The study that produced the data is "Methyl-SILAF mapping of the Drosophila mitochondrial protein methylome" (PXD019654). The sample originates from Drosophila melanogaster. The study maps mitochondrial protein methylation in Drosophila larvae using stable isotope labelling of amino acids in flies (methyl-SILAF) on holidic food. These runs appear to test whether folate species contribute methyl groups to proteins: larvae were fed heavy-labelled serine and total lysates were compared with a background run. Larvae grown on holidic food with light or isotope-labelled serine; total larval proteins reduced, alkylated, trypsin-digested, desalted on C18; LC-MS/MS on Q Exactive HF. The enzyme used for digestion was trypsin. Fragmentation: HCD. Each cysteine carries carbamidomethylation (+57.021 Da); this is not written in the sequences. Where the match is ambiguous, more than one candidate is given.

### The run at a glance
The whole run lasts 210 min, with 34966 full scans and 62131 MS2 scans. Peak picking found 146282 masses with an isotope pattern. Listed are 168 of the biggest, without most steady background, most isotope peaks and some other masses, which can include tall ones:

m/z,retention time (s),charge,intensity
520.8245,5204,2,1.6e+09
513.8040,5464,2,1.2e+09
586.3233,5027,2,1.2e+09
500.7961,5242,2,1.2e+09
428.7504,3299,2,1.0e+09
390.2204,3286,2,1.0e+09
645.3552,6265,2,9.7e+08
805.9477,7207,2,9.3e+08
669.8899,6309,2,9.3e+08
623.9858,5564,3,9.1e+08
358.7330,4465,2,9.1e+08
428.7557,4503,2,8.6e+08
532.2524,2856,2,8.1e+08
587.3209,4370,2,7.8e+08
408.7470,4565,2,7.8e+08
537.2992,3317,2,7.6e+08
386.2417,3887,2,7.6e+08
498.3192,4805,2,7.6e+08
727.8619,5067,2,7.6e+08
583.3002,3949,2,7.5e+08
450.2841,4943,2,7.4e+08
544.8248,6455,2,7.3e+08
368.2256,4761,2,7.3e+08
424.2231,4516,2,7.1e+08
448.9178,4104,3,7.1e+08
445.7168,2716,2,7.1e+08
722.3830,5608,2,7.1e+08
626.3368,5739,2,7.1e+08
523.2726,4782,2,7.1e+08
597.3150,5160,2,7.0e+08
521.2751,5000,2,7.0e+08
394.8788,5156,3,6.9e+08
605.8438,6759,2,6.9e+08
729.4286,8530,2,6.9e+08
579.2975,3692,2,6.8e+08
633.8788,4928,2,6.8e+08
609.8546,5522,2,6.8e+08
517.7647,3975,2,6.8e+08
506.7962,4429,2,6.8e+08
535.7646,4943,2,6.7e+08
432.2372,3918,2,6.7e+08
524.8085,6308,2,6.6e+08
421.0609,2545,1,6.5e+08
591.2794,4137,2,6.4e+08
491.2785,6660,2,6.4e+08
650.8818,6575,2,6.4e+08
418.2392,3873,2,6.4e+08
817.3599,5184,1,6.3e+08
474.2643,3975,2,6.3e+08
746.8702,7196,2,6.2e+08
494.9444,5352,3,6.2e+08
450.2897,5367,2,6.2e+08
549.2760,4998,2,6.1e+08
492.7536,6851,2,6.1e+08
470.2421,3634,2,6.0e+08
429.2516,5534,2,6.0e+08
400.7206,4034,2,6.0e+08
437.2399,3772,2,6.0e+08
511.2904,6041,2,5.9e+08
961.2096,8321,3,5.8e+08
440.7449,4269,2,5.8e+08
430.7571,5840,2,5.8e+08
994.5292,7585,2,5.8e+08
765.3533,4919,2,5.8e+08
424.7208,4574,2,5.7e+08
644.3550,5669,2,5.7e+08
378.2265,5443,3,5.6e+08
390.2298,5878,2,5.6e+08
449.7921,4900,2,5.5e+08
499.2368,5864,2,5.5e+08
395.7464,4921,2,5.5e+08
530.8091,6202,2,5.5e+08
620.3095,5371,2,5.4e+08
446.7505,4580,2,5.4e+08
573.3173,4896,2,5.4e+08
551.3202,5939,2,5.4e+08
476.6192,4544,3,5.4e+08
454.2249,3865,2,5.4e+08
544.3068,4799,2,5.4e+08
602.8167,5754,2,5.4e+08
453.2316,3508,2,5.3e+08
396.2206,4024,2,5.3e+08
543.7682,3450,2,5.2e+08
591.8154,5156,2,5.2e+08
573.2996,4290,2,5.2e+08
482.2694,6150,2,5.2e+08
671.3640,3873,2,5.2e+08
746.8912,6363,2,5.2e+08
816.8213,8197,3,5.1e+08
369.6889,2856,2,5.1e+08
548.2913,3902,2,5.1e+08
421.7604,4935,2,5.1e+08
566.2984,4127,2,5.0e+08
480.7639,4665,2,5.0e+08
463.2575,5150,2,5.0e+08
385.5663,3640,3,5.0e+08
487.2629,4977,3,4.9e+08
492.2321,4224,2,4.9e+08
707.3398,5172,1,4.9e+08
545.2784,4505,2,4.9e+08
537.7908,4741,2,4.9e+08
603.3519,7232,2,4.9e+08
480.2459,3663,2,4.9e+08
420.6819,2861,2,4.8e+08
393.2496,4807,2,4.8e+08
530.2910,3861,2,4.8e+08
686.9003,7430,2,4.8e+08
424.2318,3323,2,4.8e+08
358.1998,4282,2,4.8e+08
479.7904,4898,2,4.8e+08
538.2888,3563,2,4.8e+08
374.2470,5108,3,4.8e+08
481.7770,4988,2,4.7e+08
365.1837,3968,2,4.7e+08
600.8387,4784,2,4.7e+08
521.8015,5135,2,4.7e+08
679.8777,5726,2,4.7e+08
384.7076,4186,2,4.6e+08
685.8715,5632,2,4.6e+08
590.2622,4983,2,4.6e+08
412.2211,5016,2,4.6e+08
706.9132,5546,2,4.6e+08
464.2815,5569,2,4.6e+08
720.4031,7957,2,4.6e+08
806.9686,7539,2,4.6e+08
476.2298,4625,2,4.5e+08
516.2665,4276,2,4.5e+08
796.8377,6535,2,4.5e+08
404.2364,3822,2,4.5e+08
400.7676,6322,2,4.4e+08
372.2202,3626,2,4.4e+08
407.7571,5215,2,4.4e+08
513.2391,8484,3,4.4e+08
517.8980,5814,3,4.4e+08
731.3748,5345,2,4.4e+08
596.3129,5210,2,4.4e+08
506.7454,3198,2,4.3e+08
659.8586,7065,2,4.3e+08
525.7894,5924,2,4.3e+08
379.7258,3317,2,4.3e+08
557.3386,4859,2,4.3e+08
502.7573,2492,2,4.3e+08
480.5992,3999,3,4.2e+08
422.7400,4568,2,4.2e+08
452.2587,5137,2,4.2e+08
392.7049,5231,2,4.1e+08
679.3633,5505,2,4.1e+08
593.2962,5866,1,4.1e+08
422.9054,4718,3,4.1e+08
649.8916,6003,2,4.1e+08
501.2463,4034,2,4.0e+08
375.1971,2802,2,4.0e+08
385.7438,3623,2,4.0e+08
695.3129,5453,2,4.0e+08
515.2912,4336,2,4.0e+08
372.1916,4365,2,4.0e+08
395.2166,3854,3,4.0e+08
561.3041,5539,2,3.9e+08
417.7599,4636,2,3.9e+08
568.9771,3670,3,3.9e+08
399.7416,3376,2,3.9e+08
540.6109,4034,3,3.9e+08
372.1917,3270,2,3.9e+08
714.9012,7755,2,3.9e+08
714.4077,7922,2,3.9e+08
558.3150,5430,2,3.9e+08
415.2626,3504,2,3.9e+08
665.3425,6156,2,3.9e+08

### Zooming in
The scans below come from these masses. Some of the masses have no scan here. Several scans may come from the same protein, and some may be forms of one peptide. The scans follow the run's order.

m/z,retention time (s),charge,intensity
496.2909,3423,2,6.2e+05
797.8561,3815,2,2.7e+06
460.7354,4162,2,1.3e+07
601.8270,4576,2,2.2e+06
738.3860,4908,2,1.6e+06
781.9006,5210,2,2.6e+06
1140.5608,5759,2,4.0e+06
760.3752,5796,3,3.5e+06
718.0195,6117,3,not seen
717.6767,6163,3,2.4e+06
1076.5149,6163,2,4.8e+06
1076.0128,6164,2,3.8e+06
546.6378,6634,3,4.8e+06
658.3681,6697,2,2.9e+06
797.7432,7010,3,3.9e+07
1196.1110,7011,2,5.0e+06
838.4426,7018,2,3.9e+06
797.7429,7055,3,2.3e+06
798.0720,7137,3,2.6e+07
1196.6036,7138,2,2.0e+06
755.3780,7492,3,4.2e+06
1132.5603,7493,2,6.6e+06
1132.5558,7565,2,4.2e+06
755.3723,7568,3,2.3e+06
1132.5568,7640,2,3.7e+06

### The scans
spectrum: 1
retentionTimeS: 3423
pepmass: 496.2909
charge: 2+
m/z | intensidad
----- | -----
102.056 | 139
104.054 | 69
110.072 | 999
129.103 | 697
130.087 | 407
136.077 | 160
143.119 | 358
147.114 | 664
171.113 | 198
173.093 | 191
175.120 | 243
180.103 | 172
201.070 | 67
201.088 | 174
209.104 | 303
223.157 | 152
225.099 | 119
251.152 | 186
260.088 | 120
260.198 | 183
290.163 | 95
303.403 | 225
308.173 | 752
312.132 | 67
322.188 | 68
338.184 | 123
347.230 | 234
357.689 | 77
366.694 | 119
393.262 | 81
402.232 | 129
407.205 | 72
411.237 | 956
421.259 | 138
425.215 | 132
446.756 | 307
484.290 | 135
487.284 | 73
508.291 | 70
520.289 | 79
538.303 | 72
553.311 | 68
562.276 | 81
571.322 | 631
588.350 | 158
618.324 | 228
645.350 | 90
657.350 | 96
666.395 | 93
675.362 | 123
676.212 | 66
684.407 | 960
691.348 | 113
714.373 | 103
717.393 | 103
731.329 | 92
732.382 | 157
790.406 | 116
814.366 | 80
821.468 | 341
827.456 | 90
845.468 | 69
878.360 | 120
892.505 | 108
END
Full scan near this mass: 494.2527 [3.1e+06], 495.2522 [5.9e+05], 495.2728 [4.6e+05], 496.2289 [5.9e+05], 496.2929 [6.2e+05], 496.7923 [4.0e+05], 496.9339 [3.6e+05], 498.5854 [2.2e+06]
Peak labels: 147.114 = y1, 260.198 = y2, 347.230 = y3, 484.290 = y4, 571.322 = y5, 684.407 = y6, 821.468 = y7, 411.237 = y7^2, 892.505 = y8, 446.756 = y8^2, 171.113 = b2, 308.173 = b3, 421.259 = b4, 508.291 = b5, 645.350 = b6, 732.382 = b7, 366.694 = b7^2, 845.468 = b8, 129.103 = y1-H2O, 130.087 = y1-NH3, 553.311 = y5-H2O, 666.395 = y6-H2O, 402.232 = y7-H2O^2, 290.163 = b3-H2O, 714.373 = b7-H2O, 357.689 = b7-H2O^2, 827.456 = b8-H2O, 143.119 = a2, 393.262 = a4, 487.284 = prec-H2O^2, 209.104 = int. AH, 223.157 = int. HL-CO, 225.099 = int. SH, 251.152 = int. HL, 312.132 = int. SHS, 322.188 = int. AHL, 338.184 = int. HLS, 425.215 = int. LSHS, 110.072 = imm(H)
Candidate: VAHLSHSLK
Est. probability: 99%
Other possibilities: n/a
From: Acetyl-CoA acetyltransferase 1, isoform A (Acat1, Q9W3N9)

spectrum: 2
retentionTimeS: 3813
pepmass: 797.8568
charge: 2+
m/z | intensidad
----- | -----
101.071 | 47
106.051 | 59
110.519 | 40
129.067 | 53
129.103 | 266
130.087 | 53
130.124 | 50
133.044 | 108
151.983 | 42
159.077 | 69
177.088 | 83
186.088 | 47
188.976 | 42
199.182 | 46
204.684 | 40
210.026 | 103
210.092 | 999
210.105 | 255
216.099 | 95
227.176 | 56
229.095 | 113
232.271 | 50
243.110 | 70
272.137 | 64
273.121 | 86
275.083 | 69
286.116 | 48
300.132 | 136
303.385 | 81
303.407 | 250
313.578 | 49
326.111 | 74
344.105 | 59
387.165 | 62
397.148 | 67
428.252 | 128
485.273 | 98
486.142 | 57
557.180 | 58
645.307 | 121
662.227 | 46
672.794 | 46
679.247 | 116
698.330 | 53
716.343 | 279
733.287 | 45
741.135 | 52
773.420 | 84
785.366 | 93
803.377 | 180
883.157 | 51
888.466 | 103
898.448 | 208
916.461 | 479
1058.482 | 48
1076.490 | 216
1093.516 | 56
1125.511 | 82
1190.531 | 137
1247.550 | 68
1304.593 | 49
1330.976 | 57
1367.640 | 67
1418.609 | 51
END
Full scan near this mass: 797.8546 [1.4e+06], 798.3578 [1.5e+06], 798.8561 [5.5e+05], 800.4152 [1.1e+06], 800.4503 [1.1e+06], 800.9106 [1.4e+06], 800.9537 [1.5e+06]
Peak labels: 106.051 = y1, 177.088 = y2, 679.247 = y8, 428.252 = b4, 485.273 = b5, 645.307 = b6, 716.343 = b7, 803.377 = b8, 916.461 = b9, 1076.490 = b10, 1190.531 = b11, 1247.550 = b12, 1304.593 = b13, 1418.609 = b15, 159.077 = y2-H2O, 216.099 = y3-H2O, 273.121 = y4-H2O, 387.165 = y6-H2O, 662.227 = y8-NH3, 698.330 = b7-H2O, 785.366 = b8-H2O, 898.448 = b9-H2O, 1058.482 = b10-H2O, 672.794 = b14-NH3^2, 888.466 = a9, 101.071 = int. GA-CO, 129.067 = int. GA, 186.088 = int. GGA, 229.095 = int. NGG, 243.110 = int. GGGA, 275.083 = int. CN, 286.116 = int. NGGG, 133.044 = imm(C(cam))
Candidate: KGELGCASICNGGGGAS
Est. probability: 99%
Other possibilities: n/a
From: Acetyl-CoA acetyltransferase 1, isoform A (Acat1, Q9W3N9)

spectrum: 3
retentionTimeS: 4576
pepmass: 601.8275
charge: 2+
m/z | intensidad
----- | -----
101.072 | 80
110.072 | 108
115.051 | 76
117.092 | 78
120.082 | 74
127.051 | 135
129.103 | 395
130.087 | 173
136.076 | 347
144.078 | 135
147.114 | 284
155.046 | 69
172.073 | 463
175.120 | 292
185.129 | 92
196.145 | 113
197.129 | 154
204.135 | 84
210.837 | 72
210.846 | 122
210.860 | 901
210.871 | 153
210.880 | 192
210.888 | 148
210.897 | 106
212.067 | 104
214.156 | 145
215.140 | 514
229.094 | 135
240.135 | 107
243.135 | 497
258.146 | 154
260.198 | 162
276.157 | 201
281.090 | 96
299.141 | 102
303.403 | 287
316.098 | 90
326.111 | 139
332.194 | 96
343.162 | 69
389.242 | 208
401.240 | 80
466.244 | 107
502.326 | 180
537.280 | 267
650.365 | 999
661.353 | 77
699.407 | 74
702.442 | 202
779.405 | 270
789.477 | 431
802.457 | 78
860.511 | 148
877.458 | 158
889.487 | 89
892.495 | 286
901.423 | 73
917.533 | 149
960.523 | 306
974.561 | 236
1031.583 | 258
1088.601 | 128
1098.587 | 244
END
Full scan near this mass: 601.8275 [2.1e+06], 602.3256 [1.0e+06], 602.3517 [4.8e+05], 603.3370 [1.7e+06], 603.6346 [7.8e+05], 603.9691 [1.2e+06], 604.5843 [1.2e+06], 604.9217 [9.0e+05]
Peak labels: 147.114 = y1, 276.157 = y2, 389.242 = y3, 502.326 = y4, 702.442 = y6, 789.477 = y7, 860.511 = y8, 917.533 = y9, 974.561 = y10, 1031.583 = y11, 1088.601 = y12, 172.073 = b2, 229.094 = b3, 129.103 = y1-H2O, 130.087 = y1-NH3, 258.146 = y2-H2O, 155.046 = b2-NH3, 212.067 = b3-NH3, 326.111 = b5-NH3, 144.078 = a2, 401.240 = int. SSIL
Candidate: NGGGGASSILIEK
Est. probability: 99%
Other possibilities: n/a
From: Acetyl-CoA acetyltransferase 1, isoform A (Acat1, Q9W3N9)

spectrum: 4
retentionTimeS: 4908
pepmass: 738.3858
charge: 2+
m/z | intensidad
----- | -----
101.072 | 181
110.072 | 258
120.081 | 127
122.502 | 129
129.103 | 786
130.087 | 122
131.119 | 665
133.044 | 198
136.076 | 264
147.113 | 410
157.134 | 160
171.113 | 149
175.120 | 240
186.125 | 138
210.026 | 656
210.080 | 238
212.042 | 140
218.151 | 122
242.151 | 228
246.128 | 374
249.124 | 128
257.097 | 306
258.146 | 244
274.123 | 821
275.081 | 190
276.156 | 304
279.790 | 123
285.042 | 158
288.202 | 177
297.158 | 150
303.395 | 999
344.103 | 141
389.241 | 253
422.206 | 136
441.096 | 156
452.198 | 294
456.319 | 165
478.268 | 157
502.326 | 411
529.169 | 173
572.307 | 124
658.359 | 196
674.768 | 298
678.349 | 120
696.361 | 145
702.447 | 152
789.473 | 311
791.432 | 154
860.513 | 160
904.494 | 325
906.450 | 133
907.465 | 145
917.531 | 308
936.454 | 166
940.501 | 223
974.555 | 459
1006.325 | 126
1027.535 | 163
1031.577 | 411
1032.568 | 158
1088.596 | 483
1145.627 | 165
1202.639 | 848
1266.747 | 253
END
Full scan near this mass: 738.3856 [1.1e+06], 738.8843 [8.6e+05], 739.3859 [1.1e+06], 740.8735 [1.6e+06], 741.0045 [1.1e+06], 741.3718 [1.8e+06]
Against scan 3, this peptide measures about 273.12 Da heavier. The peaks in common include scan 3's y4, y6, y7, y8, y9, y10, y11 and y12.
Peak labels: 147.113 = y1, 276.156 = y2, 389.241 = y3, 502.326 = y4, 702.447 = y6, 789.473 = y7, 860.513 = y8, 917.531 = y9, 974.555 = y10, 1031.577 = y11, 1088.596 = y12, 1202.639 = y13, 274.123 = b2, 129.103 = y1-H2O, 130.087 = y1-NH3, 258.146 = y2-H2O, 246.128 = a2, 133.044 = imm(C(cam))
Candidate: ICNGGGGASSILIEK
Est. probability: 99%
Other possibilities: n/a
From: Acetyl-CoA acetyltransferase 1, isoform A (Acat1, Q9W3N9)

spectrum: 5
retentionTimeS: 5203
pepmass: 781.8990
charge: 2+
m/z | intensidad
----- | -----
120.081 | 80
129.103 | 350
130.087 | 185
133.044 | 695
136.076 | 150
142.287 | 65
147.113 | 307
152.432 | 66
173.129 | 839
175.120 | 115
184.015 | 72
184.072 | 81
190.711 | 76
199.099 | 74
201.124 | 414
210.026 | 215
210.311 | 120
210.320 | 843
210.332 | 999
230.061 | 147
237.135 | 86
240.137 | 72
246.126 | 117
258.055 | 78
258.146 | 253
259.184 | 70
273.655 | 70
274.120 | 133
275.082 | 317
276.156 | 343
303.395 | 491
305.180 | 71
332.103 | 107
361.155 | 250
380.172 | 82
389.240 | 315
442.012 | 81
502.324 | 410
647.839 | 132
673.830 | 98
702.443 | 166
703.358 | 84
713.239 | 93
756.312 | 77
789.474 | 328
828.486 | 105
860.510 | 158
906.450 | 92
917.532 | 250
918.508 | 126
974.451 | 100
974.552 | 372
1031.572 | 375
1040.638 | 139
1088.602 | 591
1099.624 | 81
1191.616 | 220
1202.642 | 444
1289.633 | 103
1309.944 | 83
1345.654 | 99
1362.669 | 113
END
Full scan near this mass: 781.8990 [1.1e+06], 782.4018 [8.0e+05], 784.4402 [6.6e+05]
Relative to scan 4, this peptide measures about 87.03 Da heavier. Recurring here: scan 4's y6, y7, y8, y9, y10, y11, y12 and y13. Moved by the same mass: that scan's b2 to 361.155 (b3 here).
Peak labels: 147.113 = y1, 276.156 = y2, 389.240 = y3, 502.324 = y4, 702.443 = y6, 789.474 = y7, 860.510 = y8, 917.532 = y9, 974.552 = y10, 1031.572 = y11, 1088.602 = y12, 1202.642 = y13, 1362.669 = y14, 201.124 = b2, 361.155 = b3, 129.103 = y1-H2O, 130.087 = y1-NH3, 258.146 = y2-H2O, 1345.654 = y14-NH3, 756.312 = b9-H2O, 173.129 = a2, 246.126 = int. IC-CO, 274.120 = int. IC, 275.082 = int. CN, 332.103 = int. CNG, 133.044 = imm(C(cam))
Candidate: SICNGGGGASSILIEK
Est. probability: 99%
Other possibilities: n/a
From: Acetyl-CoA acetyltransferase 1, isoform A (Acat1, Q9W3N9)

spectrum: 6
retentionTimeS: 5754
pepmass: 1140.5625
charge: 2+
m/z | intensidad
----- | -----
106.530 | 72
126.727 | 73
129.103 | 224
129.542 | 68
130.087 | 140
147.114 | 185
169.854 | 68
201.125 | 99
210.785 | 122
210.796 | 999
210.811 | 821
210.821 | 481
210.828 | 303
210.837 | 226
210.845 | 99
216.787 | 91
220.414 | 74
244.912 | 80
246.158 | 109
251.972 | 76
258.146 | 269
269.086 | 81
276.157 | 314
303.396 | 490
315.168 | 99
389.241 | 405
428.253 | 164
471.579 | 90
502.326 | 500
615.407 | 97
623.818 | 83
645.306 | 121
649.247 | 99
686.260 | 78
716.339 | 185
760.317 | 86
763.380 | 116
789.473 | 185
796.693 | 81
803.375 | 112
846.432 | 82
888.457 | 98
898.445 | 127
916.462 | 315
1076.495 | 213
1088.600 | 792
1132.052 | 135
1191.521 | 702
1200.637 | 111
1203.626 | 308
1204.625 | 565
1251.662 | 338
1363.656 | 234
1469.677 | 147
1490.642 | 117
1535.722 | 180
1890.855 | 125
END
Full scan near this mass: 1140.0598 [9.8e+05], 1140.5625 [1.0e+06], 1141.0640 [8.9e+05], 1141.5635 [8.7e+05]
Peak labels: 147.114 = y1, 276.157 = y2, 389.241 = y3, 502.326 = y4, 615.407 = y5, 789.473 = y7, 1088.600 = y12, 1203.626 = y13, 1363.656 = y14, 315.168 = b3, 428.253 = b4, 645.306 = b6, 716.339 = b7, 803.375 = b8, 916.462 = b9, 1076.495 = b10, 1191.521 = b11, 1490.642 = b16, 129.103 = y1-H2O, 130.087 = y1-NH3, 258.146 = y2-H2O, 898.445 = b9-H2O, 201.125 = int. SI, 1204.625 = y13+i
Candidate: KGELGCASICN(+0.98)GGGGASSILIEK selected as M+1
Est. probability: 90%
Other possibilities: n/a
From: Acetyl-CoA acetyltransferase 1, isoform A (Acat1, Q9W3N9)

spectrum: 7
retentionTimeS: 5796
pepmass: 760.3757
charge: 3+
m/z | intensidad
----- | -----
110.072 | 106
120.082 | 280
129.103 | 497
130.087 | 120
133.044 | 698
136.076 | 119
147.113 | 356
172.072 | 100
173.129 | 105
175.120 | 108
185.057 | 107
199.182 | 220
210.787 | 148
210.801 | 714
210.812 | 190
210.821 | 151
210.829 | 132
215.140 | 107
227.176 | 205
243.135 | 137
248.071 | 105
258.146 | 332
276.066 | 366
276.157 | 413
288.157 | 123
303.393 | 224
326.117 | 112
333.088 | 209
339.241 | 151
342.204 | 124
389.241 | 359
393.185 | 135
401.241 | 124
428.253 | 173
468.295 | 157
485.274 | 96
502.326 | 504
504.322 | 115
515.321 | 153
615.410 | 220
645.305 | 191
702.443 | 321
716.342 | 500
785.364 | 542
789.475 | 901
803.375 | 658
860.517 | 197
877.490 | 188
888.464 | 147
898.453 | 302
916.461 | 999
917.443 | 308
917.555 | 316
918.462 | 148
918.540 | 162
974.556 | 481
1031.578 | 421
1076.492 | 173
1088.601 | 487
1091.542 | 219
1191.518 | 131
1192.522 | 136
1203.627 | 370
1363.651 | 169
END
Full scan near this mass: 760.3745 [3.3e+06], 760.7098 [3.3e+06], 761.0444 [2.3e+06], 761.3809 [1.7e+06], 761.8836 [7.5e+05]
Relative to scan 2, the neutral mass is about 684.41 Da heavier. Shared peaks include scan 2's b4, b5, b6, b7, b8, b9 and b10. Moved by the same mass: scan 2's y8 to 1363.651 (y14 here).
Peak labels: 147.113 = y1, 276.157 = y2, 389.241 = y3, 502.326 = y4, 615.410 = y5, 702.443 = y6, 789.475 = y7, 860.517 = y8, 974.556 = y10, 1031.578 = y11, 1088.601 = y12, 1203.627 = y13, 1363.651 = y14, 428.253 = b4, 485.274 = b5, 645.305 = b6, 716.342 = b7, 803.375 = b8, 916.461 = b9, 1076.492 = b10, 1191.518 = b11, 129.103 = y1-H2O, 130.087 = y1-NH3, 258.146 = y2-H2O, 785.364 = b8-H2O, 393.185 = b8-H2O^2, 898.453 = b9-H2O, 888.464 = a9, 172.072 = int. GGG, 199.182 = int. IL-CO, 215.140 = int. EL-CO, 227.176 = int. IL, 243.135 = int. EL, 248.071 = int. CN(+0.98)-CO, 276.066 = int. CN(+0.98), 288.157 = int. SSI, 333.088 = int. CN(+0.98)G, 401.241 = int. SSIL, 133.044 = imm(C(cam)), 1192.522 = b11+i
Candidate: KGELGCASICN(+0.98)GGGGASSILIEK
Est. probability: 99%
Other possibilities: n/a
From: Acetyl-CoA acetyltransferase 1, isoform A (Acat1, Q9W3N9)

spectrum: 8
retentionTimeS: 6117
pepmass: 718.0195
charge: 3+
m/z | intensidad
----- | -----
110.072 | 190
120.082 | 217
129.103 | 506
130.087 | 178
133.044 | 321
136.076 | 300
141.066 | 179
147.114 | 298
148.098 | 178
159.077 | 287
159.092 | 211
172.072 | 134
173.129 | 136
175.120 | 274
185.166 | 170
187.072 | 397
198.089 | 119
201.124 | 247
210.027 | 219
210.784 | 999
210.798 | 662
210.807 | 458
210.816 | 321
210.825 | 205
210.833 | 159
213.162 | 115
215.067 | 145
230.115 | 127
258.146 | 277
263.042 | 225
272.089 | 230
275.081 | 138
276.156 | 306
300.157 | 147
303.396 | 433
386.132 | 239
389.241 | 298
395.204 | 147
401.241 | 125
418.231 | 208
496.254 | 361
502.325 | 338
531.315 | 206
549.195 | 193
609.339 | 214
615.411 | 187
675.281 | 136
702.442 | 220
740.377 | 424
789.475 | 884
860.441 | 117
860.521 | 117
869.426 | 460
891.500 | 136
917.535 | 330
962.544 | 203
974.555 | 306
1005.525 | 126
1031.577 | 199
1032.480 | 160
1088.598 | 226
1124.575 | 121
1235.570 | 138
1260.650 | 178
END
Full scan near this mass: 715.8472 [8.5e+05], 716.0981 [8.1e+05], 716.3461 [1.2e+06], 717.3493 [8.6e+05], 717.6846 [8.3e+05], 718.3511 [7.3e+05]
Peak labels: 147.114 = y1, 276.156 = y2, 389.241 = y3, 502.325 = y4, 615.411 = y5, 702.442 = y6, 789.475 = y7, 917.535 = y9, 974.555 = y10, 1031.577 = y11, 1088.598 = y12, 187.072 = b2, 300.157 = b3, 675.281 = b7, 129.103 = y1-H2O, 130.087 = y1-NH3, 258.146 = y2-H2O, 159.077 = a2, 172.072 = int. GGG, 401.241 = int. SSIL, 133.044 = imm(C(cam))
Candidate: GELGCASICNGGGGASSILIEK selected as M+2
Est. probability: 95%
Other possibilities: n/a
From: Acetyl-CoA acetyltransferase 1, isoform A (Acat1, Q9W3N9)

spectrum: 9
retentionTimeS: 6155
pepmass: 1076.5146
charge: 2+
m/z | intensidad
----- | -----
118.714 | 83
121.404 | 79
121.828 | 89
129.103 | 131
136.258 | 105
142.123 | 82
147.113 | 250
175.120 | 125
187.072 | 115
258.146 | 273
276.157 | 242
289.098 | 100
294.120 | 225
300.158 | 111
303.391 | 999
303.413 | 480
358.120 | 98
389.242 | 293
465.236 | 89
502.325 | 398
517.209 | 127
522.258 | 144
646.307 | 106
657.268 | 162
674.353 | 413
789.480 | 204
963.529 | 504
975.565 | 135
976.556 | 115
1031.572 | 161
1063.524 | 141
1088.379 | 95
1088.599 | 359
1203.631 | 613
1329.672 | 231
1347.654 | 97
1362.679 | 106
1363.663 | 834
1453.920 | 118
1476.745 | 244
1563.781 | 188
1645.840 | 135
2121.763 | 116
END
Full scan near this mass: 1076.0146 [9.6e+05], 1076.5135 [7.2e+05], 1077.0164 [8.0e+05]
Peak labels: 147.113 = y1, 276.157 = y2, 389.242 = y3, 502.325 = y4, 789.480 = y7, 1031.572 = y11, 1088.599 = y12, 1203.631 = y13, 1363.663 = y14, 1476.745 = y15, 1563.781 = y16, 187.072 = b2, 300.158 = b3, 517.209 = b5, 129.103 = y1-H2O, 258.146 = y2-H2O, 657.268 = b7-H2O, 289.098 = int. GCA
Candidate: GELGCASICN(+0.98)GGGGASSILIEK selected as M+1
Est. probability: 90%
Other possibilities: n/a
From: Acetyl-CoA acetyltransferase 1, isoform A (Acat1, Q9W3N9)

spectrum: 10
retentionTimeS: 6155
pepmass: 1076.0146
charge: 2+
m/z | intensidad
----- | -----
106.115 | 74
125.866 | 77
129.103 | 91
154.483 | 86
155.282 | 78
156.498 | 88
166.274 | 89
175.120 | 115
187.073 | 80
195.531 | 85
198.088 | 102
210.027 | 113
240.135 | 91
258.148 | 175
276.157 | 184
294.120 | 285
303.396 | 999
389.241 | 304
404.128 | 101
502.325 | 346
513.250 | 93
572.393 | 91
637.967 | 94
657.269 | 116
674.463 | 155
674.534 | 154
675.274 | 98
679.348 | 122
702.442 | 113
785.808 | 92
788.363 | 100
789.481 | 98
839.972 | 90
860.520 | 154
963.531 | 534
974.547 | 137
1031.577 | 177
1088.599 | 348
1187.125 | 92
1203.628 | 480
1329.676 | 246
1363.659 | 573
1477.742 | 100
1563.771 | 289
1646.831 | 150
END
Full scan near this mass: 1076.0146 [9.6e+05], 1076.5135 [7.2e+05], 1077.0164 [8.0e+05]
Against scan 7, the neutral mass is about 128.09 Da lighter. Shared peaks include that scan's y6, y7, y8, y10, y11, y12, y13 and y14. Moved by the same mass: scan 7's b8 to 675.274 (b7 here), b9 to 788.363 (b8 here).
Peak labels: 276.157 = y2, 389.241 = y3, 502.325 = y4, 702.442 = y6, 789.481 = y7, 860.520 = y8, 974.547 = y10, 1031.577 = y11, 1088.599 = y12, 1203.628 = y13, 1363.659 = y14, 1563.771 = y16, 187.073 = b2, 675.274 = b7, 788.363 = b8, 129.103 = y1-H2O, 258.148 = y2-H2O, 657.269 = b7-H2O
Candidate: GELGCASICN(+0.98)GGGGASSILIEK
Est. probability: 99%
Other possibilities: n/a
From: Acetyl-CoA acetyltransferase 1, isoform A (Acat1, Q9W3N9)

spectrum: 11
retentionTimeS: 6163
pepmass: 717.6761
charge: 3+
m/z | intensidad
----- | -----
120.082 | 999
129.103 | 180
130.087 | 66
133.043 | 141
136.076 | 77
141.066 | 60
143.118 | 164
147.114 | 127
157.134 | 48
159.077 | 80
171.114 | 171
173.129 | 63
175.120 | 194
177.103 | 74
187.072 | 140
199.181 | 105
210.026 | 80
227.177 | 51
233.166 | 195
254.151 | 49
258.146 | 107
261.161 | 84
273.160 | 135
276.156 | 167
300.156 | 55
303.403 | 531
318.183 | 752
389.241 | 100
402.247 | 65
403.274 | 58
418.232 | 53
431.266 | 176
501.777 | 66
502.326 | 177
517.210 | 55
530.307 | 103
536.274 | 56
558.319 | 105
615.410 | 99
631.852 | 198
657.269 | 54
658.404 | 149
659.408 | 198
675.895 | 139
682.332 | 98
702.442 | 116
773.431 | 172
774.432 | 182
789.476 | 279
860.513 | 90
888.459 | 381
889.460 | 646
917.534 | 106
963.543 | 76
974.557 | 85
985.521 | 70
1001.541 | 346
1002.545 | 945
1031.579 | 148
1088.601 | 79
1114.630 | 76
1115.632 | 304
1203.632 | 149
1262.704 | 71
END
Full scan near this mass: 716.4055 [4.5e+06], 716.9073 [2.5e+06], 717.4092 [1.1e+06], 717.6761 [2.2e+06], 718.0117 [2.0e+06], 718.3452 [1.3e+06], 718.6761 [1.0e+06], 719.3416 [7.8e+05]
The same neutral mass as scan 10, in a different charge state and at about the same time. The peaks in common include scan 10's y4, y6, y7, y8, y10, y11, y12 and y13.
Peak labels: 147.114 = y1, 276.156 = y2, 389.241 = y3, 502.326 = y4, 615.410 = y5, 702.442 = y6, 789.476 = y7, 860.513 = y8, 917.534 = y9, 974.557 = y10, 1031.579 = y11, 1088.601 = y12, 1203.632 = y13, 682.332 = y14^2, 187.072 = b2, 300.156 = b3, 517.210 = b5, 129.103 = y1-H2O, 130.087 = y1-NH3, 258.146 = y2-H2O, 657.269 = b7-H2O, 159.077 = a2, 133.043 = imm(C(cam))
Candidate: GELGCASICN(+0.98)GGGGASSILIEK
Est. probability: 99%
Other possibilities: n/a
From: Acetyl-CoA acetyltransferase 1, isoform A (Acat1, Q9W3N9)

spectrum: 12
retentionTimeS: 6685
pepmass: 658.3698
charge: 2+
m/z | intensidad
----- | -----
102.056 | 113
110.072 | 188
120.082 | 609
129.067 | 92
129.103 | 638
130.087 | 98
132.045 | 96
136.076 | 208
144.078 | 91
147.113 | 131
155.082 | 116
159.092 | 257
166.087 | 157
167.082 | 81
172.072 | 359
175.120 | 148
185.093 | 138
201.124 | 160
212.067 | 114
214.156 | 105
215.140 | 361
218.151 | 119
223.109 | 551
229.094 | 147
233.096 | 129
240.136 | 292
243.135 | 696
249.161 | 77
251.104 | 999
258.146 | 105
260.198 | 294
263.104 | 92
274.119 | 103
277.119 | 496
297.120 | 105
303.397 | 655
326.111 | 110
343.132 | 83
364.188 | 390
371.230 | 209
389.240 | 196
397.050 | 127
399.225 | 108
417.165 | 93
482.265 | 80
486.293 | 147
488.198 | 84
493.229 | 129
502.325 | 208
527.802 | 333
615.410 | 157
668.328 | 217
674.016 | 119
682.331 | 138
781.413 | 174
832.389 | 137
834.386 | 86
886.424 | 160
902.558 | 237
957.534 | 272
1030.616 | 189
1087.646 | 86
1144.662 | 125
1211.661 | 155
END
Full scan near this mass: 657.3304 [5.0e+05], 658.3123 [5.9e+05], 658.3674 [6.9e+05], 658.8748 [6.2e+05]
Against scan 3, the neutral mass is about 113.08 Da heavier. Recurring here: that scan's b2 and b3. Shifted by that mass: scan 3's y1 to 260.198 (y2 here), y2 to 389.240 (y3 here), y3 to 502.325 (y4 here), y4 to 615.410 (y5 here), y7 to 902.558 (y8 here).
Peak labels: 260.198 = y2, 389.240 = y3, 502.325 = y4, 615.410 = y5, 902.558 = y8, 1030.616 = y10, 1087.646 = y11, 1144.662 = y12, 172.072 = b2, 229.094 = b3, 371.230 = y3-H2O, 212.067 = b3-NH3, 326.111 = b5-NH3, 144.078 = a2, 102.056 = imm(E)
Candidate: NGGGGASSILIEKL
Est. probability: 99%
Other possibilities: n/a
From: Acetyl-CoA acetyltransferase 1, isoform A (Acat1, Q9W3N9)

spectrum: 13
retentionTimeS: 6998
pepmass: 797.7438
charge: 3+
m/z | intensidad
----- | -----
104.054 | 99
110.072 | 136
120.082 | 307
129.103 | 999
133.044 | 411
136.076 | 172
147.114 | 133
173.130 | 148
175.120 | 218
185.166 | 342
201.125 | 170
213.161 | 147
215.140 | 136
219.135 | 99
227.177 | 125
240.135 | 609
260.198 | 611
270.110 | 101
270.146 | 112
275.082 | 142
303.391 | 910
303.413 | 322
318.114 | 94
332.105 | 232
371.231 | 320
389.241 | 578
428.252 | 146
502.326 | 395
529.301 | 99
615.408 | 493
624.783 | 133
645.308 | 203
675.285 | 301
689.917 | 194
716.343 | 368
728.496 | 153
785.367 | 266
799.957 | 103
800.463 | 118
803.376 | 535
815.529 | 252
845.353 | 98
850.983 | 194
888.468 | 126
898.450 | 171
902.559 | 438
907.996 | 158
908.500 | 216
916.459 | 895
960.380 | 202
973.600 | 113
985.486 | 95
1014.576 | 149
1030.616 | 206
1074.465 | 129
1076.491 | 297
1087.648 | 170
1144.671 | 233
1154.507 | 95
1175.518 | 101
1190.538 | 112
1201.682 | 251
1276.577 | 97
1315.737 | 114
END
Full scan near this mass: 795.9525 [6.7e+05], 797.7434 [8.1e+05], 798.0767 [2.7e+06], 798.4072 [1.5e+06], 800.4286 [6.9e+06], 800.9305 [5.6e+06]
Compared with scan 2, the neutral mass is about 796.51 Da heavier. Recurring here: scan 2's b4, b6, b7, b8, b9, b10 and b11. Moved by the same mass: scan 2's y1 to 902.559 (y8 here), y2 to 973.600 (y9 here).
Peak labels: 260.198 = y2, 389.241 = y3, 502.326 = y4, 615.408 = y5, 728.496 = y6, 815.529 = y7, 902.559 = y8, 973.600 = y9, 1030.616 = y10, 1087.648 = y11, 1144.671 = y12, 1201.682 = y13, 1315.737 = y14, 428.252 = b4, 645.308 = b6, 716.343 = b7, 803.376 = b8, 916.459 = b9, 1076.491 = b10, 1190.538 = b11, 371.231 = y3-H2O, 785.367 = b8-H2O, 898.450 = b9-H2O, 888.468 = a9, 173.130 = int. SI-CO, 201.125 = int. SI, 227.177 = int. IL, 275.082 = int. CN, 332.105 = int. CNG, 133.044 = imm(C(cam))
Candidate: KGELGCASICNGGGGASSILIEKL
Est. probability: 99%
Other possibilities: n/a
From: Acetyl-CoA acetyltransferase 1, isoform A (Acat1, Q9W3N9)

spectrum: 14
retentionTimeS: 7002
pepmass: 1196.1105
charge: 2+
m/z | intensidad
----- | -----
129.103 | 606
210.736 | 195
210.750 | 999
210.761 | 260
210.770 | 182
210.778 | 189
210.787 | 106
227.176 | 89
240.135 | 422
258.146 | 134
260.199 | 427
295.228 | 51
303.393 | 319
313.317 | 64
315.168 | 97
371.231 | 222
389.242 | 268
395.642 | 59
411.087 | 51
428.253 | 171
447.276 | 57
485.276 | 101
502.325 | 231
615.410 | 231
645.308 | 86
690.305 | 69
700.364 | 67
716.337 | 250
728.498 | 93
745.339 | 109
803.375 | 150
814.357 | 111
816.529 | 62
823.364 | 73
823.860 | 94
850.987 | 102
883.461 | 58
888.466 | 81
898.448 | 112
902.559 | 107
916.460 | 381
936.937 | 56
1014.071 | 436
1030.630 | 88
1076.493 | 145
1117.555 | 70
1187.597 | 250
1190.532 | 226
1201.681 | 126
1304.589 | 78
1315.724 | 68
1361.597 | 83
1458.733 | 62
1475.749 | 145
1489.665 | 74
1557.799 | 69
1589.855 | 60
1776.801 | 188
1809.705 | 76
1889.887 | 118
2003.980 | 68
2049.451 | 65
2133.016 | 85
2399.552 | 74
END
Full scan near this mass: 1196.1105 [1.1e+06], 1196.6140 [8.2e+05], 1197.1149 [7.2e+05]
The same neutral mass as scan 13, at another charge and at about the same time. The peaks in common include that scan's y3, y4, y5, y6, y8, y10, y13 and y14.
Peak labels: 260.199 = y2, 389.242 = y3, 502.325 = y4, 615.410 = y5, 728.498 = y6, 902.559 = y8, 1030.630 = y10, 1201.681 = y13, 1315.724 = y14, 1475.749 = y15, 315.168 = b3, 428.253 = b4, 485.276 = b5, 645.308 = b6, 716.337 = b7, 803.375 = b8, 916.460 = b9, 1076.493 = b10, 1190.532 = b11, 1304.589 = b13, 1361.597 = b14, 1489.665 = b16, 745.339 = b16^2, 1776.801 = b19, 1889.887 = b20, 371.231 = y3-H2O, 1458.733 = y15-NH3, 898.448 = b9-H2O, 823.364 = b18-H2O^2, 823.860 = b18-NH3^2, 936.937 = b20-NH3^2, 888.466 = a9, 1187.597 = prec-NH3^2, 227.176 = int. IL, 240.135 = int. EK-H2O, 258.146 = int. EK
Candidate: KGELGCASICNGGGGASSILIEKL
Est. probability: 99%
Other possibilities: n/a
From: Acetyl-CoA acetyltransferase 1, isoform A (Acat1, Q9W3N9)

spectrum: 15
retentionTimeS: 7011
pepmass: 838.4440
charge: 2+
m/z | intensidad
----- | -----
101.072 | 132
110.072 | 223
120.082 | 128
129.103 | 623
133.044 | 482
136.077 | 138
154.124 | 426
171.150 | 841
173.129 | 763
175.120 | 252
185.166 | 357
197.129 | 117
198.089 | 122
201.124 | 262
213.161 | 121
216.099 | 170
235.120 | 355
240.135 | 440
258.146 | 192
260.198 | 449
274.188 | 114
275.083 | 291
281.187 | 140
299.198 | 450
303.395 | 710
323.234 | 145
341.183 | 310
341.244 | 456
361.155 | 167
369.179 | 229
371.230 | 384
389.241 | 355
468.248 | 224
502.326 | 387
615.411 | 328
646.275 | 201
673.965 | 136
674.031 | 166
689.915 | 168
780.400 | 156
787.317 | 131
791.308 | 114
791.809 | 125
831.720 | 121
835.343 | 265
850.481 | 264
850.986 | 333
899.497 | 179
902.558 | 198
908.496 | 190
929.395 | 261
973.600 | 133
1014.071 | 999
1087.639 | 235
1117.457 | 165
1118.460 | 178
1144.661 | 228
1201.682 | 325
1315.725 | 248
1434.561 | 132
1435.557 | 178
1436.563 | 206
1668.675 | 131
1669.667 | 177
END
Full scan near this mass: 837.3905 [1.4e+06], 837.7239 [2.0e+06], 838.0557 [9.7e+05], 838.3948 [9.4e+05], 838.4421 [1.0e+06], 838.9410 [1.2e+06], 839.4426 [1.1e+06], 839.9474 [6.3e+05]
Against scan 5, this peptide measures about 113.09 Da heavier. The peaks in common include that scan's b2 and b3. Moved by the same mass: that scan's y1 to 260.198 (y2 here), y2 to 389.241 (y3 here), y3 to 502.326 (y4 here), y4 to 615.411 (y5 here), y7 to 902.558 (y8 here).
Peak labels: 260.198 = y2, 389.241 = y3, 502.326 = y4, 615.411 = y5, 902.558 = y8, 973.600 = y9, 1087.639 = y11, 1144.661 = y12, 1201.682 = y13, 1315.725 = y14, 201.124 = b2, 361.155 = b3, 371.230 = y3-H2O, 173.129 = a2, 198.089 = int. GAS-H2O, 216.099 = int. GAS, 133.044 = imm(C(cam))
Candidate: SICNGGGGASSILIEKL
Est. probability: 99%
Other possibilities: n/a
From: Acetyl-CoA acetyltransferase 1, isoform A (Acat1, Q9W3N9)

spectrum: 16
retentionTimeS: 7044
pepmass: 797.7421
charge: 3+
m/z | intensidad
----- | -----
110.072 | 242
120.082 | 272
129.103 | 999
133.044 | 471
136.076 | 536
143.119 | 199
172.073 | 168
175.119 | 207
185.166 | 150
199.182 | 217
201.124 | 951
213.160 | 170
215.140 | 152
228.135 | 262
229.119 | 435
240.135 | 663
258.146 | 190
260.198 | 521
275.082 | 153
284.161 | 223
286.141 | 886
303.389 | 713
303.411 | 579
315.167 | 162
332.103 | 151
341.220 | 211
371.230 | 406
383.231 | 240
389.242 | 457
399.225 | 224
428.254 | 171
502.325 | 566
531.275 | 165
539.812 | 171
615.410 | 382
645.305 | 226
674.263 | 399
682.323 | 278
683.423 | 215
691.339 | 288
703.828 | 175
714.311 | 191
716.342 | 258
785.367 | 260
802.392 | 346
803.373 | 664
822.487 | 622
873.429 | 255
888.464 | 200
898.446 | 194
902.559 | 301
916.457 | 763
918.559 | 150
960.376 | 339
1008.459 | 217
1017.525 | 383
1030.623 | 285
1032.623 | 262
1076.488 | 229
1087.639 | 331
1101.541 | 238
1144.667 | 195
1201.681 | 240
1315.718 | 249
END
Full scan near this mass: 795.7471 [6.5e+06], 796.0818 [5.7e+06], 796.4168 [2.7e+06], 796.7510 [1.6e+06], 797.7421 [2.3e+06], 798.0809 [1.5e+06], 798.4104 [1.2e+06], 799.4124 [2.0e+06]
The same neutral mass as scan 14, in a different charge state. Recurring here: that scan's y2, y3, y4, y5, y8, y10, y13 and y14.
Peak labels: 260.198 = y2, 389.242 = y3, 502.325 = y4, 615.410 = y5, 902.559 = y8, 1030.623 = y10, 1087.639 = y11, 1144.667 = y12, 1201.681 = y13, 1315.718 = y14, 315.167 = b3, 428.254 = b4, 645.305 = b6, 716.342 = b7, 803.373 = b8, 916.457 = b9, 1076.488 = b10, 371.230 = y3-H2O, 785.367 = b8-H2O, 898.446 = b9-H2O, 888.464 = a9, 172.073 = int. GGG, 332.103 = int. CNG, 133.044 = imm(C(cam))
Candidate: KGELGCASICNGGGGASSILIEKL
Est. probability: 99%
Other possibilities: n/a
From: Acetyl-CoA acetyltransferase 1, isoform A (Acat1, Q9W3N9)

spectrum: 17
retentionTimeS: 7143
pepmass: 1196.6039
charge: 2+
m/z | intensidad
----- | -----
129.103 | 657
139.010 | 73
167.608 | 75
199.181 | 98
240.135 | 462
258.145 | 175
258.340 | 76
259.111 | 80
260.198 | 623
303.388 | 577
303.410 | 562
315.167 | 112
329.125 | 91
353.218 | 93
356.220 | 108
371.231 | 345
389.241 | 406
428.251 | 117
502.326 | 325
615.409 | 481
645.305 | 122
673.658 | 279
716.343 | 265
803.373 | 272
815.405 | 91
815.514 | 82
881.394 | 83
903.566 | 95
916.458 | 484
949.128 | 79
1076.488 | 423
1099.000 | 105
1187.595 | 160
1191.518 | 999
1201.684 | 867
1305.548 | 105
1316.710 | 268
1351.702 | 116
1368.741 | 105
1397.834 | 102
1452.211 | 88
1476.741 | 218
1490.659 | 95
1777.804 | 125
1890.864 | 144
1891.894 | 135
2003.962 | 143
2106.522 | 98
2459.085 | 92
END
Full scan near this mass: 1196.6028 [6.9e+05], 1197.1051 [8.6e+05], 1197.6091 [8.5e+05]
Relative to scan 13, this peptide measures about 0.98 Da heavier. The peaks in common include that scan's b8, b9, b10, y2, y3, y4, y5 and y13. Moved by the same mass: scan 13's b11 to 1191.518, y14 to 1316.710.
Peak labels: 260.198 = y2, 389.241 = y3, 502.326 = y4, 615.409 = y5, 1201.684 = y13, 1316.710 = y14, 1476.741 = y15, 315.167 = b3, 428.251 = b4, 645.305 = b6, 716.343 = b7, 803.373 = b8, 916.458 = b9, 1076.488 = b10, 1191.518 = b11, 1305.548 = b13, 1777.804 = b19, 1890.864 = b20, 2003.962 = b21, 371.231 = y3-H2O, 1187.595 = prec-H2O^2, 240.135 = int. EK-H2O, 258.145 = int. EK, 356.220 = int. LIE
Candidate: KGELGCASICN(+0.98)GGGGASSILIEKL
Est. probability: 99%
Other possibilities: n/a
From: Acetyl-CoA acetyltransferase 1, isoform A (Acat1, Q9W3N9)

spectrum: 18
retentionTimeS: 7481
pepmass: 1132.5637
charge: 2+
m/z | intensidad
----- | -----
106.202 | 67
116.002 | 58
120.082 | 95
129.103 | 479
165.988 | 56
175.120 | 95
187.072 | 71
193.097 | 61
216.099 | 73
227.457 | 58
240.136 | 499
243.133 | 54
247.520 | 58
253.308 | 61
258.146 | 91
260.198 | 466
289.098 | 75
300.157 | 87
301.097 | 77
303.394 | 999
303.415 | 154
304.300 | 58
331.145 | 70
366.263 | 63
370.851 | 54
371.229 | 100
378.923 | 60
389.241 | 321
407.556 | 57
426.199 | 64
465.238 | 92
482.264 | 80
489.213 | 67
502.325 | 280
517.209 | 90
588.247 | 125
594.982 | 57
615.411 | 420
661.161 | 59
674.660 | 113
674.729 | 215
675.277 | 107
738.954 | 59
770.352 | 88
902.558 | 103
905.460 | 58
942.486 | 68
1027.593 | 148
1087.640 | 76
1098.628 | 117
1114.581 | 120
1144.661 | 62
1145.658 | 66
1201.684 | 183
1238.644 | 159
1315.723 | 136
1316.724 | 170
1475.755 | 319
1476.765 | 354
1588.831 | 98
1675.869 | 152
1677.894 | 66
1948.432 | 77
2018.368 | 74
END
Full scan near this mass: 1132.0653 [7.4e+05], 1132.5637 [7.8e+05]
Peak labels: 260.198 = y2, 389.241 = y3, 502.325 = y4, 615.411 = y5, 902.558 = y8, 1087.640 = y11, 1144.661 = y12, 1201.684 = y13, 1315.723 = y14, 1475.755 = y15, 1588.831 = y16, 1675.869 = y17, 187.072 = b2, 300.157 = b3, 517.209 = b5, 588.247 = b6, 675.277 = b7, 371.229 = y3-H2O, 770.352 = b8-H2O, 489.213 = a5, 216.099 = int. GAS, 289.098 = int. GCA, 331.145 = int. LGC, 1145.658 = y12+i, 1316.724 = y14+i, 1476.765 = y15+i
Candidate: GELGCASICNGGGGASSILIEKL selected as M+1
Est. probability: 99%
Other possibilities: n/a
From: Acetyl-CoA acetyltransferase 1, isoform A (Acat1, Q9W3N9)

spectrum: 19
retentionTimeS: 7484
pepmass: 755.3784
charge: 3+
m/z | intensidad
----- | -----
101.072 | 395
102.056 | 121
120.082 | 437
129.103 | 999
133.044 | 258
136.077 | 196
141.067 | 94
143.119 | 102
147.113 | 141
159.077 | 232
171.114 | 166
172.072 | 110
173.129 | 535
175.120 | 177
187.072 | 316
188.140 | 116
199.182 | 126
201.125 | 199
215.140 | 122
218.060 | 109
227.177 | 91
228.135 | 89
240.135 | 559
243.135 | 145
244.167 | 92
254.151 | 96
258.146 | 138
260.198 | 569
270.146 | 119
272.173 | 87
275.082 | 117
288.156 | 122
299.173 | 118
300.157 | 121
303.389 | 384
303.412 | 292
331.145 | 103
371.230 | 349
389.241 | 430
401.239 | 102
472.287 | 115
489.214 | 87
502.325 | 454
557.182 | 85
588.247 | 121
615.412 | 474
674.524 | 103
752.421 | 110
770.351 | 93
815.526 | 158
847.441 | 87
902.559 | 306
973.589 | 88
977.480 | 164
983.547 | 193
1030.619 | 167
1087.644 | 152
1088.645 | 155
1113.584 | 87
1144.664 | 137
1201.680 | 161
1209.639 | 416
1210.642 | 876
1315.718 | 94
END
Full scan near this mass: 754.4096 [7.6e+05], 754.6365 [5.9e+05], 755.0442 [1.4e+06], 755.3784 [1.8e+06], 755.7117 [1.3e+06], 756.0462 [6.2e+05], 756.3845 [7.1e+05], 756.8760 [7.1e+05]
Peak labels: 260.198 = y2, 389.241 = y3, 502.325 = y4, 615.412 = y5, 815.526 = y7, 902.559 = y8, 973.589 = y9, 1030.619 = y10, 1087.644 = y11, 1144.664 = y12, 1201.680 = y13, 1315.718 = y14, 187.072 = b2, 300.157 = b3, 588.247 = b6, 371.230 = y3-H2O, 770.351 = b8-H2O, 159.077 = a2, 172.072 = int. GGG, 270.146 = int. SSI-H2O, 288.156 = int. SSI, 331.145 = int. LGC, 401.239 = int. SSIL, 102.056 = imm(E), 133.044 = imm(C(cam)), 1088.645 = y11+i
Candidate: GELGCASICNGGGGASSILIEKL selected as M+1
Est. probability: 98%
Other possibilities: n/a
From: Acetyl-CoA acetyltransferase 1, isoform A (Acat1, Q9W3N9)

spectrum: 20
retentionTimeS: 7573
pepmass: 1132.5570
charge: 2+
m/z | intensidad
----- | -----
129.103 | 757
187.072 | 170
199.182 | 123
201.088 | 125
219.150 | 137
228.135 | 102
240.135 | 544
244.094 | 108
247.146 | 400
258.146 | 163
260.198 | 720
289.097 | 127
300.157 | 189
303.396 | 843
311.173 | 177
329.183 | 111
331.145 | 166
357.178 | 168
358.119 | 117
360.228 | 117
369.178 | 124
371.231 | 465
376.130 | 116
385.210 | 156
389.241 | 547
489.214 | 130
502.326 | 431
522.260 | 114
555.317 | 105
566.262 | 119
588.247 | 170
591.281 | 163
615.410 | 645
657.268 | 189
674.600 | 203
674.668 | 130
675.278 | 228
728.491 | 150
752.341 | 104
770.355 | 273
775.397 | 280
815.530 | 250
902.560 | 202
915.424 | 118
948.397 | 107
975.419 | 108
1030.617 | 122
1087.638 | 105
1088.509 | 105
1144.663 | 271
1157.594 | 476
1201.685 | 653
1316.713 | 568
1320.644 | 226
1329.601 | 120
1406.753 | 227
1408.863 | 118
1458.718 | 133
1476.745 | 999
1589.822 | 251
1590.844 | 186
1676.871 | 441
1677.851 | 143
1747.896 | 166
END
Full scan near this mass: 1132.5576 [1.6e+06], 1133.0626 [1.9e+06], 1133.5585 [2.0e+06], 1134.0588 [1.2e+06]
Against scan 10, the neutral mass is about 113.08 Da heavier. Shared peaks include that scan's b2 and b7. Moved by the same mass: that scan's y2 to 389.241 (y3 here), y3 to 502.326 (y4 here), y4 to 615.410 (y5 here), y6 to 815.530 (y7 here), y7 to 902.560 (y8 here).
Peak labels: 260.198 = y2, 389.241 = y3, 502.326 = y4, 615.410 = y5, 728.491 = y6, 815.530 = y7, 902.560 = y8, 1030.617 = y10, 1087.638 = y11, 1144.663 = y12, 1201.685 = y13, 1316.713 = y14, 1476.745 = y15, 1589.822 = y16, 1676.871 = y17, 1747.896 = y18, 187.072 = b2, 300.157 = b3, 357.178 = b4, 588.247 = b6, 675.278 = b7, 948.397 = b9, 371.231 = y3-H2O, 657.268 = b7-H2O, 770.355 = b8-H2O, 329.183 = a4, 240.135 = int. EK-H2O, 258.146 = int. EK, 289.097 = int. GCA, 331.145 = int. LGC, 376.130 = int. GCAS
Candidate: GELGCASICN(+0.98)GGGGASSILIEKL
Est. probability: 99%
Other possibilities: n/a
From: Acetyl-CoA acetyltransferase 1, isoform A (Acat1, Q9W3N9)

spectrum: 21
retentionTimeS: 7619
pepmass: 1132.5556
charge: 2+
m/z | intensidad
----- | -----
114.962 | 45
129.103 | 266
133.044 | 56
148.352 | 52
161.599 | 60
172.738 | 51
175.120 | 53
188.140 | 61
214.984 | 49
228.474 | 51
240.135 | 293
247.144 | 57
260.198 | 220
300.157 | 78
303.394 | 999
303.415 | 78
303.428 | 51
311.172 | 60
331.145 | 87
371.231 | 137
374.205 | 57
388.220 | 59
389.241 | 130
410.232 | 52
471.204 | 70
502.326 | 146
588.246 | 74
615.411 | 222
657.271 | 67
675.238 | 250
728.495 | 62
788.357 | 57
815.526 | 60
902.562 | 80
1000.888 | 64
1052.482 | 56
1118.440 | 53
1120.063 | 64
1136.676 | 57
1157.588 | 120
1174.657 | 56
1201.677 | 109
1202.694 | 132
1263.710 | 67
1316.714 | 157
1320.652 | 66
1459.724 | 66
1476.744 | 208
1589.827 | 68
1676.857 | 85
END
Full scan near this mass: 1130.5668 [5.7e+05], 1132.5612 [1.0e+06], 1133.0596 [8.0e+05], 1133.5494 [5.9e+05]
The same precursor as scan 20. The peaks in common include that scan's y6, y7, y8, y13, y14, y15, y16 and y17.
Peak labels: 260.198 = y2, 389.241 = y3, 502.326 = y4, 615.411 = y5, 728.495 = y6, 815.526 = y7, 902.562 = y8, 1201.677 = y13, 1316.714 = y14, 1476.744 = y15, 1589.827 = y16, 1676.857 = y17, 300.157 = b3, 588.246 = b6, 788.357 = b8, 371.231 = y3-H2O, 1459.724 = y15-NH3, 657.271 = b7-H2O, 331.145 = int. LGC, 133.044 = imm(C(cam))
Candidate: GELGCASICN(+0.98)GGGGASSILIEKL
Est. probability: 98%
Other possibilities: n/a
From: Acetyl-CoA acetyltransferase 1, isoform A (Acat1, Q9W3N9)

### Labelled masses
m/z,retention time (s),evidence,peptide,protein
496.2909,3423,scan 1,VAHLSHSLK,Acat1
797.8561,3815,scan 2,KGELGCASICNGGGGAS,Acat1
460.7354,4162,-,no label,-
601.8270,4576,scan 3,NGGGGASSILIEK,Acat1
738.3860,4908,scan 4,ICNGGGGASSILIEK,Acat1
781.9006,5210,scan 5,SICNGGGGASSILIEK,Acat1
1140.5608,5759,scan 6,KGELGCASICN(+0.98)GGGGASSILIEK selected as M+1,Acat1
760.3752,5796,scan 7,KGELGCASICN(+0.98)GGGGASSILIEK,Acat1
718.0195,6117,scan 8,GELGCASICNGGGGASSILIEK selected as M+2,Acat1
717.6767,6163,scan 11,GELGCASICN(+0.98)GGGGASSILIEK,Acat1
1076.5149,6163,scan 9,GELGCASICN(+0.98)GGGGASSILIEK selected as M+1,Acat1
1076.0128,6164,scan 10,GELGCASICN(+0.98)GGGGASSILIEK,Acat1
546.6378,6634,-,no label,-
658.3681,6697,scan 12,NGGGGASSILIEKL,Acat1
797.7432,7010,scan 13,KGELGCASICNGGGGASSILIEKL,Acat1
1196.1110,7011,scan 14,KGELGCASICNGGGGASSILIEKL,Acat1
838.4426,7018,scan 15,SICNGGGGASSILIEKL,Acat1
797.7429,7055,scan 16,KGELGCASICNGGGGASSILIEKL,Acat1
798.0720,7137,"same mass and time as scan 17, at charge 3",KGELGCASICN(+0.98)GGGGASSILIEKL,Acat1
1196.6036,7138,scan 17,KGELGCASICN(+0.98)GGGGASSILIEKL,Acat1
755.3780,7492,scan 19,GELGCASICNGGGGASSILIEKL selected as M+1,Acat1
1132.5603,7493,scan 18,GELGCASICNGGGGASSILIEKL selected as M+1,Acat1
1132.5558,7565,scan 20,GELGCASICN(+0.98)GGGGASSILIEKL,Acat1
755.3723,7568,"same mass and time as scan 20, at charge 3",GELGCASICN(+0.98)GGGGASSILIEKL,Acat1
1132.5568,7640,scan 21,GELGCASICN(+0.98)GGGGASSILIEKL,Acat1

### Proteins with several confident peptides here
- Scans 1, 2, 3, 4, 5, 6, 7, 8, 9, 10, 11, 12, 13, 14, 15, 16, 17, 18, 19, 20 and 21: 11 peptides of Acetyl-CoA acetyltransferase 1, isoform A (Acat1, Q9W3N9). These scans cover residues 378-410 of its 410 residues.